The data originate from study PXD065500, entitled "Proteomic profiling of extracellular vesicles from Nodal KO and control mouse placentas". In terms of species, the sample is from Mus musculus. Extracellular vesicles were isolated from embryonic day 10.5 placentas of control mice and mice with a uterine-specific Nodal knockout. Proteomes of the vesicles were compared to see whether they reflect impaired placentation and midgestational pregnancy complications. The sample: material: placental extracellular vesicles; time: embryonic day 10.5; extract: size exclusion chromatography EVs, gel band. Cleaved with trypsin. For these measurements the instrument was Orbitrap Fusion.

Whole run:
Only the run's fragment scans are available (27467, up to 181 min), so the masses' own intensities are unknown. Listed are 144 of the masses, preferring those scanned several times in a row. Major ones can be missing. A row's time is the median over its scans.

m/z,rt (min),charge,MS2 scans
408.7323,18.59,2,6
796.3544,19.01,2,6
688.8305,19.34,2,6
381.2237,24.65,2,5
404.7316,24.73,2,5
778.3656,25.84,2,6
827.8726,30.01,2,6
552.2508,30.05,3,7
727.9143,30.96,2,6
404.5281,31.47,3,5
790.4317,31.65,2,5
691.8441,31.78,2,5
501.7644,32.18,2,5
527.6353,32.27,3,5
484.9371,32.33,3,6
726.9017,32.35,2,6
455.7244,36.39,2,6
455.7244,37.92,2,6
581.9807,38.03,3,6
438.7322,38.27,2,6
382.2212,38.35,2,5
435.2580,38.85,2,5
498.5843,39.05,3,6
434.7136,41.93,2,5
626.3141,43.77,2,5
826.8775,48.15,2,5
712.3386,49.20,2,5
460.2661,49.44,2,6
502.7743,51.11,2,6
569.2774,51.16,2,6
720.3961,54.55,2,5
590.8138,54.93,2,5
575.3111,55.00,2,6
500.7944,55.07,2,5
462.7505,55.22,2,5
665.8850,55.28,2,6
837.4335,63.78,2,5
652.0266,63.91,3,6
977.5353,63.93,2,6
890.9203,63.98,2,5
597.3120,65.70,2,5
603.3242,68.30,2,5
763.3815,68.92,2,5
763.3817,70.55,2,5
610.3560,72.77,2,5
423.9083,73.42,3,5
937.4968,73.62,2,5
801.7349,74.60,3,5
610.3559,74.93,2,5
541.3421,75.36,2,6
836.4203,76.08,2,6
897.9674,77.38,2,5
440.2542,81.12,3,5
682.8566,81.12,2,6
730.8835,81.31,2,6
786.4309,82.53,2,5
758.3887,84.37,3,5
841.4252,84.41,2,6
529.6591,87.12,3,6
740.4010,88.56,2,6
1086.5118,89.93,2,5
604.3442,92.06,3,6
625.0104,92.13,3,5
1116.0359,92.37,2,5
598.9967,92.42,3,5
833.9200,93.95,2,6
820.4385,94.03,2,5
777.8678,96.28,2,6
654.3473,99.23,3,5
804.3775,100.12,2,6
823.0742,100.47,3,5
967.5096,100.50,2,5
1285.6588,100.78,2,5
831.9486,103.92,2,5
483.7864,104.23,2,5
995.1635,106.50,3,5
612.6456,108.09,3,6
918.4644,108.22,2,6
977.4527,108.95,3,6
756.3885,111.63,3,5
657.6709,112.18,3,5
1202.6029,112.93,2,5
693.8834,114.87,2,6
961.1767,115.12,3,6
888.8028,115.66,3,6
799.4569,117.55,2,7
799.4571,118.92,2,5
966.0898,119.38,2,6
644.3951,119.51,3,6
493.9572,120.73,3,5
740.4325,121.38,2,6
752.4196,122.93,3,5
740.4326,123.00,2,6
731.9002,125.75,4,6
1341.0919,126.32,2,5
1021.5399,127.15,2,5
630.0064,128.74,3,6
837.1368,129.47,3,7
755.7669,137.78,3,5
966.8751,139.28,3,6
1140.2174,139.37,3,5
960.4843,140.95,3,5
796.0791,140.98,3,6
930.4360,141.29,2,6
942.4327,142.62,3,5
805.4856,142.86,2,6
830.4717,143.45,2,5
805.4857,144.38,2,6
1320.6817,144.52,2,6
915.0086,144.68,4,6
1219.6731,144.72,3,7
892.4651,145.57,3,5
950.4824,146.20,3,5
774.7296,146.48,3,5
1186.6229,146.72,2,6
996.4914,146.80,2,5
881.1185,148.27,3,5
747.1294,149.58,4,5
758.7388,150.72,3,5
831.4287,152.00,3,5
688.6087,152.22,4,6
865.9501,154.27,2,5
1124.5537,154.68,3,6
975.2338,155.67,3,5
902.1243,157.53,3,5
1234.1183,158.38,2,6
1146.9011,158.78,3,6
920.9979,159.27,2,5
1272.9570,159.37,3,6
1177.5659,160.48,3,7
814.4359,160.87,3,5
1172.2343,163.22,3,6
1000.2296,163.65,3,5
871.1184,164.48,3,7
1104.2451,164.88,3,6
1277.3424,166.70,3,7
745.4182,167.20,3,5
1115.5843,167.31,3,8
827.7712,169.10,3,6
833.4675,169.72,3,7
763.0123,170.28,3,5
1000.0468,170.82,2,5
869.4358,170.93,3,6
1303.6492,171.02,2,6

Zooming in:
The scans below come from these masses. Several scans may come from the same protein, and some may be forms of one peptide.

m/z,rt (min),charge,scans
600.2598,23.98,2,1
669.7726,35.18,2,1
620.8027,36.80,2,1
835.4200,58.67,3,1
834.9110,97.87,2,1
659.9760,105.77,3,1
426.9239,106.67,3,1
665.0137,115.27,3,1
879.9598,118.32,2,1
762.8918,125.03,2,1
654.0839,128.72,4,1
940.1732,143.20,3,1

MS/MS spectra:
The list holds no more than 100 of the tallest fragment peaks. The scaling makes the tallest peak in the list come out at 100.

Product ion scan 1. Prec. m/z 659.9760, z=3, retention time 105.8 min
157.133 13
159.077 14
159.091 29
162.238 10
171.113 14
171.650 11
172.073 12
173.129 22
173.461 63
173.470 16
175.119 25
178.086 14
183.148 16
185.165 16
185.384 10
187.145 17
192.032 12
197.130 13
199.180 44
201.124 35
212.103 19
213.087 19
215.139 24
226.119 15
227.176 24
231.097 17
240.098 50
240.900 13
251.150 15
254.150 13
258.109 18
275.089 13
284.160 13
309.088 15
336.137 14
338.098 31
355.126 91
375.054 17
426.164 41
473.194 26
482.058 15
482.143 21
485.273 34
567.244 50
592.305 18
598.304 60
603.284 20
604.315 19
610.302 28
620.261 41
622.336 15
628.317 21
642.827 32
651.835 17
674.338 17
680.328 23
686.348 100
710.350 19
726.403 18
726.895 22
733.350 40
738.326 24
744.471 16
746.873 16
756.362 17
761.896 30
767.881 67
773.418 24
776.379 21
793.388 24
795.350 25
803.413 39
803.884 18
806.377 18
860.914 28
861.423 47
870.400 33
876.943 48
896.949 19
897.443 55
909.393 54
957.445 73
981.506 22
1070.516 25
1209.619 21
Explained peaks: y1 = 175.12 | y2 = 336.14 | y3 = 473.19 | y4 = 620.26 | y5 = 733.35 | y6 = 870.40 | y7 = 957.45 | y8 = 1070.52 | y9^2 = 592.31 | y10^2 = 642.83 | y11^2 = 686.35 | y12^2 = 767.88 | y13^2 = 803.41 | y14^2 = 860.91 | b2 = 258.11 | b2-18 = 240.10 | b3-18 = 355.13 | b4-18 = 426.16 | y14^2 13C = 861.42
Putative peptide: EQDAYSTLLSHIFHC[+58.0055]R
Certainty: high

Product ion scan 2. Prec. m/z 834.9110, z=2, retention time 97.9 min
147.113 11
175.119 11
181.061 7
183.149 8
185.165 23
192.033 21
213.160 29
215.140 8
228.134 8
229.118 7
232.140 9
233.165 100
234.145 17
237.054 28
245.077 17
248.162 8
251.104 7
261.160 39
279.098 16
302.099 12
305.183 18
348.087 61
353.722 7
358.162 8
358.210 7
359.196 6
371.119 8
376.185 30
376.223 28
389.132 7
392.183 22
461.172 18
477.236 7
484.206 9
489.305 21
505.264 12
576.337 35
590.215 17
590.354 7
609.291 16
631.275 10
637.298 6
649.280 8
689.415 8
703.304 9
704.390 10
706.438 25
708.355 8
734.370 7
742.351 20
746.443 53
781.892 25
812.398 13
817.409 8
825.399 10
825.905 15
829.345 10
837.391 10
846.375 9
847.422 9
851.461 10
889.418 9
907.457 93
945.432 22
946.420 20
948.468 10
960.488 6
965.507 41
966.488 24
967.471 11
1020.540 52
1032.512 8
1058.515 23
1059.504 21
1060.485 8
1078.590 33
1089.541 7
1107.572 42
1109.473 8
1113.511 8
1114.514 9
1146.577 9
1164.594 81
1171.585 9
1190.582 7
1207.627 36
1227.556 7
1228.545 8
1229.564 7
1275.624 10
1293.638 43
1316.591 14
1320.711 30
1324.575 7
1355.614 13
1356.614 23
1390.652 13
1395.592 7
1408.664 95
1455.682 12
Explained peaks: y1 = 147.11 | y2 = 234.15 | y3 = 305.18 | y4 = 376.22 | y5 = 489.31 | y6 = 576.34 | y7 = 689.42 | y8 = 746.44 | y9 = 907.46 | y10 = 1020.54 | y11 = 1107.57 | y12 = 1164.59 | y14 = 1408.66 | b2 = 261.16 | b3 = 376.19 | b6 = 649.28 | y4-18 = 358.21 | y4-17 = 359.20 | y12-18 = 1146.58 | y14-18 = 1390.65 | b6-18 = 631.28 | a2 = 233.17 | precursor-18^2 = 825.91 | int(LD) = 229.12 | int(DE) = 245.08 | int(DEG) = 302.10 | int(LDE) = 358.16 | int(DEGS) = 389.13
Putative peptide: FLDEGSLC[+58.0055]GLSIAASK
Certainty: high

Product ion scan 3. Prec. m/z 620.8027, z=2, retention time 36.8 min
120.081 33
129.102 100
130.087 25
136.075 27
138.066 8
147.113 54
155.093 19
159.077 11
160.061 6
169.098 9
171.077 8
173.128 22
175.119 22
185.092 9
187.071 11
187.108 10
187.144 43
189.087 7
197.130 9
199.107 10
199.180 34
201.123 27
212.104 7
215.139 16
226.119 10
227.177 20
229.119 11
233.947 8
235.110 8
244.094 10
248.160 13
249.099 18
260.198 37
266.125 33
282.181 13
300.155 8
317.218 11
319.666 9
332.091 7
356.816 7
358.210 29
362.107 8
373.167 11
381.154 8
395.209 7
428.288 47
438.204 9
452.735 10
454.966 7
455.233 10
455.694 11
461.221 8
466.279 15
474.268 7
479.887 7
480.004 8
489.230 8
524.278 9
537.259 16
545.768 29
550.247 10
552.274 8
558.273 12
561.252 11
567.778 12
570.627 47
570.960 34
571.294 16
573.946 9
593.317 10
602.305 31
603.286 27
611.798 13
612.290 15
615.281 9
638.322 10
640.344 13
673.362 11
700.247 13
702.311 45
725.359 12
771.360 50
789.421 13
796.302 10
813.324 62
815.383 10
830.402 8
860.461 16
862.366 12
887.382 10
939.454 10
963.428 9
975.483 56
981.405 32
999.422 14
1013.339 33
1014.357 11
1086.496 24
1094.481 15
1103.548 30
Explained peaks: y1 = 147.11 | y2 = 260.20 | y4 = 428.29 | y7 = 789.42 | y7^2 = 395.21 | y8 = 860.46 | y9 = 975.48 | y10 = 1103.55 | y10^2 = 552.27 | b2 = 266.13 | b3 = 381.15 | b6 = 700.25 | b7 = 813.32 | b8^2 = 455.69 | b9 = 981.41 | b10 = 1094.48 | y1-18 = 129.10 | y1-17 = 130.09 | y10-17 = 1086.50 | b2-17 = 249.10 | b7-17 = 796.30 | precursor-18^2 = 611.80 | precursor-17^2 = 612.29 | int(LPA) = 282.18
Putative peptide: HQDASC[+58.0055]LPALK
Certainty: high

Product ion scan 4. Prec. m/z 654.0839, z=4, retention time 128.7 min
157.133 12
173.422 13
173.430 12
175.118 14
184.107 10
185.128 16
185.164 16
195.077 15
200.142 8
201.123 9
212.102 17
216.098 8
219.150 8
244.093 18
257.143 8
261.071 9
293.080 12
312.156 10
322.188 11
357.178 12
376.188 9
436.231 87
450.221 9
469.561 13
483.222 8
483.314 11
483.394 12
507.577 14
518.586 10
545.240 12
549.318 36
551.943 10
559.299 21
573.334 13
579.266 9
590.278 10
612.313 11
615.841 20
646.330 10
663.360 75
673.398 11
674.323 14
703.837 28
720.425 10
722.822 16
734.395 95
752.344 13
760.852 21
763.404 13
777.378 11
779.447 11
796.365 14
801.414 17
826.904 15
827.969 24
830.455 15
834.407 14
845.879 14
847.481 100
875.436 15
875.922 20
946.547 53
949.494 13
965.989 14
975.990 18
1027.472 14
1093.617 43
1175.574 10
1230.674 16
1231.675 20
Explained peaks: y1 = 175.12 | y2 = 322.19 | y3 = 436.23 | y4 = 549.32 | y5 = 663.36 | y6 = 734.40 | y7 = 847.48 | y8 = 946.55 | y9 = 1093.62 | y10 = 1230.67 | y10^2 = 615.84 | y13^2 = 779.45 | y14^2 = 827.97 | y16^2 = 965.99 | y20^3 = 801.41 | b2 = 212.10 | b13^2 = 760.85 | b13^3 = 507.58 | b14^2 = 834.41 | b17^2 = 975.99 | y5-17 = 646.33 | y7-17 = 830.46 | y12-17^2 = 720.43 | b2-17 = 195.08 | b13-17^2 = 752.34 | a2 = 184.11 | int(LA-28) = 157.13 | int(LA) = 185.13 | int(PDV) = 312.16 | y10 13C = 1231.68
Putative peptide: NPDVEKDC[+58.0055]PTIIHFVLANINFR
Certainty: high

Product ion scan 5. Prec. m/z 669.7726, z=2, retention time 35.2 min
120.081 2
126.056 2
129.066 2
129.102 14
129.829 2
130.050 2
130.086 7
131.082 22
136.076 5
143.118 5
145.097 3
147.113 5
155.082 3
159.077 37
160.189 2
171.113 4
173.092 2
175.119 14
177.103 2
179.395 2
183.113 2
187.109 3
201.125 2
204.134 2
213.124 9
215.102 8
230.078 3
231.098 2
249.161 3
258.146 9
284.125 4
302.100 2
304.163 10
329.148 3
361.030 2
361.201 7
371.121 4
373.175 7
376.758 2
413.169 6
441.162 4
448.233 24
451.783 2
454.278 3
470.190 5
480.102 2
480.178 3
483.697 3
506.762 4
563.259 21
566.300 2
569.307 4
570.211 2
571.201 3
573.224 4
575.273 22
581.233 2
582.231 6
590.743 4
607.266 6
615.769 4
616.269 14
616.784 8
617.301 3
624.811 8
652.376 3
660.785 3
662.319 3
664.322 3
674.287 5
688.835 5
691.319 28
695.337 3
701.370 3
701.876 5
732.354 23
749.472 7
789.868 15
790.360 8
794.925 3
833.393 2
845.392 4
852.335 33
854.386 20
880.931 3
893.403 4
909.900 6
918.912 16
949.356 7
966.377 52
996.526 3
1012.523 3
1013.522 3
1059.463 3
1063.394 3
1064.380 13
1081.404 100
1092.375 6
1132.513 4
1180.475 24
Explained peaks: y1 = 175.12 | y2 = 361.20 | y3 = 448.23 | y4 = 563.26 | y5 = 691.32 | y6 = 852.34 | y7 = 966.38 | y7^2 = 483.70 | y8 = 1081.40 | y9 = 1180.48 | y9^2 = 590.74 | b2 = 159.08 | b3 = 258.15 | b4 = 373.18 | y5-17 = 674.29 | y7-17 = 949.36 | y8-18 = 1063.39 | y8-17 = 1064.38 | y9-17^2 = 582.23 | b5-17 = 470.19 | a2 = 131.08 | int(AV-28) = 143.12 | int(AV) = 171.11 | int(VD-28) = 187.11 | int(VD) = 215.10 | int(DN) = 230.08 | int(VDN) = 329.15
Putative peptide: SAVDNC[+58.0055]QDSWR
Certainty: high

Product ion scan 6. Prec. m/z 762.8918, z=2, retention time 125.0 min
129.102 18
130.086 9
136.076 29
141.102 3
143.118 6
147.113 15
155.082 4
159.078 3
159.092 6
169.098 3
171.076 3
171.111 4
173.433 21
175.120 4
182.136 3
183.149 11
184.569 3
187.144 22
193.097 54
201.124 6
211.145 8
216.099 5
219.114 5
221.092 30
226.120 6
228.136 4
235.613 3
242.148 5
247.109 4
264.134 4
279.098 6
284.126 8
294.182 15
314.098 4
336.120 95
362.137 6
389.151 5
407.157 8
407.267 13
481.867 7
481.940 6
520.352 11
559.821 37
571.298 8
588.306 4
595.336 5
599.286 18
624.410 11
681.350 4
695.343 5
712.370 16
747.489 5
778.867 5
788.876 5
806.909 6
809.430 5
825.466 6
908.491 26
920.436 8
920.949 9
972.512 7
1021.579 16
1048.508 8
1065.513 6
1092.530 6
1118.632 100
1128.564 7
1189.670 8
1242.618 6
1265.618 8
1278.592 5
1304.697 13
Explained peaks: y1 = 147.11 | y2 = 294.18 | y3 = 407.27 | y4 = 520.35 | y7 = 908.49 | y8 = 1021.58 | y9 = 1118.63 | y9^2 = 559.82 | y10 = 1189.67 | y10^2 = 595.34 | y11 = 1304.70 | b2 = 221.09 | b3 = 336.12 | b4 = 407.16 | y1-18 = 129.10 | y1-17 = 130.09 | b4-18 = 389.15 | b6-18 = 599.29 | a2 = 193.10 | int(AP-28) = 141.10 | int(AP) = 169.10 | int(PL-28) = 183.15 | int(PL) = 211.15 | int(NL) = 228.14 | int(YD) = 279.10 | int(DAP) = 284.13 | int(PLC[+58.0055]NLI) = 712.37 | imm(Y) = 136.08
Putative peptide: GYDAPLC[+58.0055]NLILFK
Certainty: high

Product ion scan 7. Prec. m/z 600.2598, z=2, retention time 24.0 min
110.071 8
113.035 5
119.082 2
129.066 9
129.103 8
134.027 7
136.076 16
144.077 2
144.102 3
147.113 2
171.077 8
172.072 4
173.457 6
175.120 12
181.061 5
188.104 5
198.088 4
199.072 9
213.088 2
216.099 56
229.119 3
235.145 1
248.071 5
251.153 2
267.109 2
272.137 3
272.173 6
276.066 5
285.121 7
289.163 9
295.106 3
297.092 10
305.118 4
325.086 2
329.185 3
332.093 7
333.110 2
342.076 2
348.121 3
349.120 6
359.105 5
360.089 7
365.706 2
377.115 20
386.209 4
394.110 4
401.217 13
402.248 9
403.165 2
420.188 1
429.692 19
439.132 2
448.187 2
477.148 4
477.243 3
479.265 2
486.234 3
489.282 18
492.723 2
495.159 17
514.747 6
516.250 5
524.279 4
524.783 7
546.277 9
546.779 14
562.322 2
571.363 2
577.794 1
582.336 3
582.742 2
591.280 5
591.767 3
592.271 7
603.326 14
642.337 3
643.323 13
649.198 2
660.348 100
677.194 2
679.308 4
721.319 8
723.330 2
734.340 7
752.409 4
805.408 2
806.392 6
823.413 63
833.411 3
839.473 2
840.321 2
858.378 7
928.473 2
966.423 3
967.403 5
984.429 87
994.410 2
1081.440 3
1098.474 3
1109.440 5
Explained peaks: y1 = 175.12 | y2 = 289.16 | y3 = 402.25 | y4 = 489.28 | y5 = 603.33 | y6 = 660.35 | y7 = 823.41 | y8 = 984.43 | y8^2 = 492.72 | y9 = 1098.47 | b2 = 216.10 | b3 = 377.12 | y2-17 = 272.14 | y6-18 = 642.34 | y6-17 = 643.32 | y7-18 = 805.41 | y7-17 = 806.39 | y8-18 = 966.42 | y8-17 = 967.40 | y9-17 = 1081.44 | b2-18 = 198.09 | b2-17 = 199.07 | b3-18 = 359.11 | b3-17 = 360.09 | a2 = 188.10 | a3 = 349.12 | int(GN-28) = 144.08 | int(GN) = 172.07 | int(NC[+58.0055]-28) = 248.07 | int(NC[+58.0055]) = 276.07 | int(C[+58.0055]Y-28) = 297.09 | int(C[+58.0055]Y) = 325.09 | int(NC[+58.0055]Y) = 439.13 | imm(Y) = 136.08
Putative peptide: TNC[+58.0055]YGNSLNR
Certainty: high

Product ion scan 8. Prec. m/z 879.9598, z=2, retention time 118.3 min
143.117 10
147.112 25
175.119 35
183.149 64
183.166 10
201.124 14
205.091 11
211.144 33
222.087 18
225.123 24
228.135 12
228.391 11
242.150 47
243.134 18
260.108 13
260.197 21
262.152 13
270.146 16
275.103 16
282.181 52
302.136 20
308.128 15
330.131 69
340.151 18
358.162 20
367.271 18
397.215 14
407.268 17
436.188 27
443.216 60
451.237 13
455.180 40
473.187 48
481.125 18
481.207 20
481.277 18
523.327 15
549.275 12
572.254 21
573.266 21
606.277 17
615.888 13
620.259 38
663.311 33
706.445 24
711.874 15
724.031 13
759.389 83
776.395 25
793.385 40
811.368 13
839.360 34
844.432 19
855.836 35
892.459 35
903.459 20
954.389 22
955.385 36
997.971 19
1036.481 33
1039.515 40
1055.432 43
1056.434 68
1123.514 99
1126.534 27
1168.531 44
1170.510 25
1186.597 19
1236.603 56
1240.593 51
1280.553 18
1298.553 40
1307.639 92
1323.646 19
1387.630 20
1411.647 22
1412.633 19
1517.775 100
Explained peaks: y1 = 147.11 | y2 = 308.13 | y4 = 436.19 | y5 = 549.28 | y6 = 663.31 | y7 = 776.40 | y9 = 1036.48 | y10 = 1123.51 | y11 = 1236.60 | y12 = 1307.64 | y14 = 1517.78 | y14^2 = 759.39 | b2 = 242.15 | b5 = 523.33 | b2-17 = 225.12 | int(PIA) = 282.18
Putative peptide: LQPIALSC[+58.0055]VLNIGAC[+58.0055]K
Certainty: high

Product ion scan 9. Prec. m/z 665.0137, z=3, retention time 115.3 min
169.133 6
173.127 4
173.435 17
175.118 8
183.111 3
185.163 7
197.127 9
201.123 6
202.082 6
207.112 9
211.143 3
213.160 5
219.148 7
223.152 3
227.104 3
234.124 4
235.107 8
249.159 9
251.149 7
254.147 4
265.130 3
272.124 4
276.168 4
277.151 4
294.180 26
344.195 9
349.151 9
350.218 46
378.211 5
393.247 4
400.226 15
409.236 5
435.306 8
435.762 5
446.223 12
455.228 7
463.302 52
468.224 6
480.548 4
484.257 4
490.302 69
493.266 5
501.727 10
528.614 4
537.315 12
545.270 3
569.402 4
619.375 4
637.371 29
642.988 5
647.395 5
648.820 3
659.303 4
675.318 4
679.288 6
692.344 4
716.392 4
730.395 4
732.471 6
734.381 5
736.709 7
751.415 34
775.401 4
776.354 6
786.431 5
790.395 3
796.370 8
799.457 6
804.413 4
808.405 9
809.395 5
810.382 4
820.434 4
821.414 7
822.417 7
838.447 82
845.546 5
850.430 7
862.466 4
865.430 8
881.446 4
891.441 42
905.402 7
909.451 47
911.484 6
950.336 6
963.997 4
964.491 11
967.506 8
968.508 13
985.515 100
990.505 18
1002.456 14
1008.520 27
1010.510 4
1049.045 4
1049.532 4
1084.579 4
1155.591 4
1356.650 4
Explained peaks: y2 = 294.18 | y3 = 393.25 | y3^2 = 197.13 | y4 = 490.30 | y5 = 637.37 | y6 = 751.42 | y7 = 838.45 | y8 = 985.52 | y8^2 = 493.27 | y9 = 1084.58 | y14^2 = 822.42 | b2 = 213.16 | b3 = 350.22 | b4 = 463.30 | b6 = 647.40 | b7 = 808.41 | b8 = 909.45 | b8^2 = 455.23 | b9 = 1008.52 | b10 = 1155.59 | b12 = 1356.65 | b15^2 = 850.43 | y2-18 = 276.17 | y2-17 = 277.15 | y6-17 = 734.38 | y7-18 = 820.43 | y7-17 = 821.41 | y8-18 = 967.51 | y8-18^2 = 484.26 | b4-18^2 = 223.15 | b7-18 = 790.40 | b8-18 = 891.44 | b8-18^2 = 446.22 | b9-18 = 990.51 | a2 = 185.16 | a4 = 435.31 | a8 = 881.45 | int(TV-28) = 173.13 | int(TV-18) = 183.11 | int(TV) = 201.12 | int(SN) = 202.08 | int(FS-28) = 207.11 | int(LP) = 211.14 | int(FS) = 235.11 | int(HL) = 251.15 | int(FPV) = 344.20 | int(FSN) = 349.15 | b7 13C = 809.40
Putative peptide: LVHLPSC[+58.0055]TVFSNFPVFK
Certainty: high

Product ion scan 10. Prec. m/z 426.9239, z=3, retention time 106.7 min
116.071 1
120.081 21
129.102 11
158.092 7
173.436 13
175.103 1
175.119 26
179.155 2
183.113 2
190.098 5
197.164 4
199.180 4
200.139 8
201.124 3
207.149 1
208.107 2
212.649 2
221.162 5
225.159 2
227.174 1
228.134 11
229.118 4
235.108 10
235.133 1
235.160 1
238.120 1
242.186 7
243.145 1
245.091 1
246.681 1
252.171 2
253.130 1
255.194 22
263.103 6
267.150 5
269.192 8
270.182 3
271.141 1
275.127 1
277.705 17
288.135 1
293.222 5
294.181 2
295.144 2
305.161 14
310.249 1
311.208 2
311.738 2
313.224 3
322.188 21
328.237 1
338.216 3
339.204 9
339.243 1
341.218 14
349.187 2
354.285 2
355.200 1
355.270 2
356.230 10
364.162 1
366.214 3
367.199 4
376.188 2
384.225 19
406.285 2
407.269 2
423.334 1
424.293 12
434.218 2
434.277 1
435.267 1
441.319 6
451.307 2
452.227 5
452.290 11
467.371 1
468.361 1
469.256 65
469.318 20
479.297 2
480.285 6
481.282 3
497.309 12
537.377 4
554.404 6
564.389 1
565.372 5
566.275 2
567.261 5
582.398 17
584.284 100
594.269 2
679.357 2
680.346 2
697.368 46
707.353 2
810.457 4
Explained peaks: y1 = 175.12 | y2 = 322.19 | y3 = 469.26 | y3^2 = 235.13 | y4 = 584.28 | y5 = 697.37 | y5^2 = 349.19 | y6 = 810.46 | b2 = 242.19 | b3 = 356.23 | b4 = 469.32 | b4^2 = 235.16 | b5 = 582.40 | b8^2 = 479.30 | y1-17 = 158.09 | y2-17 = 305.16 | y3-17 = 452.23 | y4-18 = 566.28 | y4-17 = 567.26 | y5-18 = 679.36 | y5-17 = 680.35 | b2-17 = 225.16 | b3-18 = 338.22 | b3-17 = 339.20 | b4-18 = 451.31 | b4-17 = 452.29 | b5-18 = 564.39 | b5-17 = 565.37 | b6-18^2 = 339.24 | a3 = 328.24 | a4 = 441.32 | a5 = 554.40 | int(LL-28) = 199.18 | int(NL-28) = 200.14 | int(ID-28) = 201.12 | int(LL) = 227.17 | int(NL) = 228.13 | int(ID) = 229.12 | int(DF-28) = 235.11 | int(KN) = 243.15 | int(DF) = 263.10 | int(FF-28) = 267.15 | int(FF) = 295.14 | int(NLL) = 341.22 | int(IDF) = 376.19 | imm(F) = 120.08
Putative peptide: LKNLLIDFFR
Certainty: very high

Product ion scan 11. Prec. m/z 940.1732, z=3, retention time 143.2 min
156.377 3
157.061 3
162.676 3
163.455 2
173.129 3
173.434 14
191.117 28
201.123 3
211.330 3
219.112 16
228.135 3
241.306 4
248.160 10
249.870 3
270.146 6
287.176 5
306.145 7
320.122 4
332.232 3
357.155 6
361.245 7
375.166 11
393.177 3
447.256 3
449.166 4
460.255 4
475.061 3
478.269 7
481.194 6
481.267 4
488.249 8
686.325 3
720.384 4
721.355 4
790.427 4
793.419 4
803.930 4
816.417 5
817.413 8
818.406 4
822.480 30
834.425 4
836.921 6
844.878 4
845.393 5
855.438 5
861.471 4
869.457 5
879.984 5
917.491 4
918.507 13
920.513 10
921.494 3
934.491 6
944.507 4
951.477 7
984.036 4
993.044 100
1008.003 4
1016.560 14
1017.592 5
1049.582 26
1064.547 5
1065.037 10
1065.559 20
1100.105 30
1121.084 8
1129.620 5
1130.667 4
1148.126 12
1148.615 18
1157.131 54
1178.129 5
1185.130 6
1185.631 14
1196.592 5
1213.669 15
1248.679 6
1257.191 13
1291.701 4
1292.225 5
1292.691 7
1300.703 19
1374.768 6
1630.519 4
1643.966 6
Explained peaks: y2 = 248.16 | y3 = 361.25 | y7 = 855.44 | y9 = 1065.56 | y12 = 1374.77 | y14 = 1643.97 | y14^2 = 822.48 | y15^2 = 879.98 | y16^2 = 944.51 | y17^2 = 993.04 | y18^2 = 1049.58 | y19^2 = 1100.11 | y20^2 = 1157.13 | y21^2 = 1213.67 | y22^2 = 1257.19 | y23^2 = 1300.70 | b2 = 219.11 | b3 = 306.15 | b4 = 393.18 | b7 = 721.36 | b8 = 834.43 | y8-17 = 951.48 | y17-18^2 = 984.04 | y20-18^2 = 1148.13 | y20-17^2 = 1148.62 | y22-17^2 = 1248.68 | y23-18^2 = 1291.70 | b4-18 = 375.17 | b5-18 = 488.25 | b8-18 = 816.42 | b8-17 = 817.41 | b17-17^2 = 917.49 | a2 = 191.12 | precursor-17^3 = 934.49 | int(SL-28) = 173.13 | int(SL) = 201.12 | int(LN) = 228.14 | b8-17 13C = 818.41
Putative peptide: AFSSLNTLPEDLRPIVPLFC[+58.0055]SVLTK
Certainty: high

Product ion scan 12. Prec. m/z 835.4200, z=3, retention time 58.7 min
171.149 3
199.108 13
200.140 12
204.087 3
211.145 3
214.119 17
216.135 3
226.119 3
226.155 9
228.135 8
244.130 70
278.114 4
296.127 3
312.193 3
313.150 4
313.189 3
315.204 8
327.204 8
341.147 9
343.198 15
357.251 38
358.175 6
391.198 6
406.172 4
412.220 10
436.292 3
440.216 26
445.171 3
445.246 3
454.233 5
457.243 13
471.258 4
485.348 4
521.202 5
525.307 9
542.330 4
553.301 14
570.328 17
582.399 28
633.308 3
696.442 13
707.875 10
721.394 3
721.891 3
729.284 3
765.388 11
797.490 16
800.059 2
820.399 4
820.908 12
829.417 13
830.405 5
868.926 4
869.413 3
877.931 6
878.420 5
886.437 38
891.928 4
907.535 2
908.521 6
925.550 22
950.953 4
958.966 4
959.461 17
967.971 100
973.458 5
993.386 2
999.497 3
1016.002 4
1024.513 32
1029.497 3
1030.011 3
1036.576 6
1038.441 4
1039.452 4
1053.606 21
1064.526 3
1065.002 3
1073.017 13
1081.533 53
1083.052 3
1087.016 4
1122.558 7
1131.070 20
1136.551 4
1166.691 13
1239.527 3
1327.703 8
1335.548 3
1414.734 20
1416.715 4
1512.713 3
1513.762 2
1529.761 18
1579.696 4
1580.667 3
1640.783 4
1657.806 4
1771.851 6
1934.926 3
Explained peaks: y3 = 357.25 | y4 = 485.35 | y5 = 582.40 | y6 = 696.44 | y7 = 797.49 | y8 = 925.55 | y9 = 1053.61 | y10 = 1166.69 | y11 = 1327.70 | y12 = 1414.73 | y12^2 = 707.88 | y13 = 1529.76 | y13^2 = 765.39 | y14^2 = 829.42 | y15 = 1771.85 | y15^2 = 886.44 | y16 = 1934.93 | y16^2 = 967.97 | y17^2 = 1024.51 | y18^2 = 1081.53 | y19^2 = 1131.07 | b3 = 244.13 | b4 = 343.20 | b5 = 457.24 | b6 = 570.33 | b14 = 1579.70 | y8-18 = 907.54 | y8-17 = 908.52 | y9-17 = 1036.58 | y14-17 = 1640.78 | y14-17^2 = 820.91 | y15-17^2 = 877.93 | y16-18^2 = 958.97 | y16-17^2 = 959.46 | y17-17^2 = 1016.00 | y18-17^2 = 1073.02 | y19-17^2 = 1122.56 | b3-18 = 226.12 | b5-17 = 440.22 | b6-17 = 553.30 | b8-17 = 830.41 | a3 = 216.14 | a4 = 315.20 | a6 = 542.33 | int(NI-28) = 200.14 | int(PI) = 211.15 | int(VN) = 214.12 | int(PK) = 226.16 | int(NI) = 228.14 | int(YN) = 278.11 | int(TNP) = 313.15 | int(VVN) = 313.19 | int(VNI) = 327.20 | int(QQT) = 358.18 | int(NIY) = 391.20 | int(YNQ) = 406.17 | int(PKPI) = 436.29 | int(NQDS) = 445.17 | int(LQQT) = 471.26 | int(YNQD) = 521.20 | y15-17^2 13C = 878.42
Putative peptide: SGVVNIYNQDSC[+58.0055]LQQTNPKPIK
Certainty: high

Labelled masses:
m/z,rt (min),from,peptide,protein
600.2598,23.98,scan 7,TNC[+58.0055]YGNSLNR,Ctla2a
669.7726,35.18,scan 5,SAVDNC[+58.0055]QDSWR,Pgd
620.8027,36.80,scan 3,HQDASC[+58.0055]LPALK,Pitrm1
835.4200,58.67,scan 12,SGVVNIYNQDSC[+58.0055]LQQTNPKPIK,Utp18
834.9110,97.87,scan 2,FLDEGSLC[+58.0055]GLSIAASK,Utp18
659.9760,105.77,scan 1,EQDAYSTLLSHIFHC[+58.0055]R,H6pd
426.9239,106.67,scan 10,LKNLLIDFFR,Rpf2
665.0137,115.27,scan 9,LVHLPSC[+58.0055]TVFSNFPVFK,Utp18
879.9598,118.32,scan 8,LQPIALSC[+58.0055]VLNIGAC[+58.0055]K,Ppid
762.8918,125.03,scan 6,GYDAPLC[+58.0055]NLILFK,Acsl4
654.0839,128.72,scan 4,NPDVEKDC[+58.0055]PTIIHFVLANINFR,Pla2g4a
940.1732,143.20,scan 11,AFSSLNTLPEDLRPIVPLFC[+58.0055]SVLTK,Pitrm1

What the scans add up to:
- Scans 2, 9 and 12: 3 peptides of U3 small nucleolar RNA-associated protein 18 homolog (Utp18, Q5SSI6). These scans cover residues 416-431, 442-463 and 497-513 of its 552 residues.
- Scans 3 and 11: 2 peptides of Presequence protease, mitochondrial (Pitrm1, Q8K411). These scans cover residues 551-561 and 600-624 of its 1036 residues.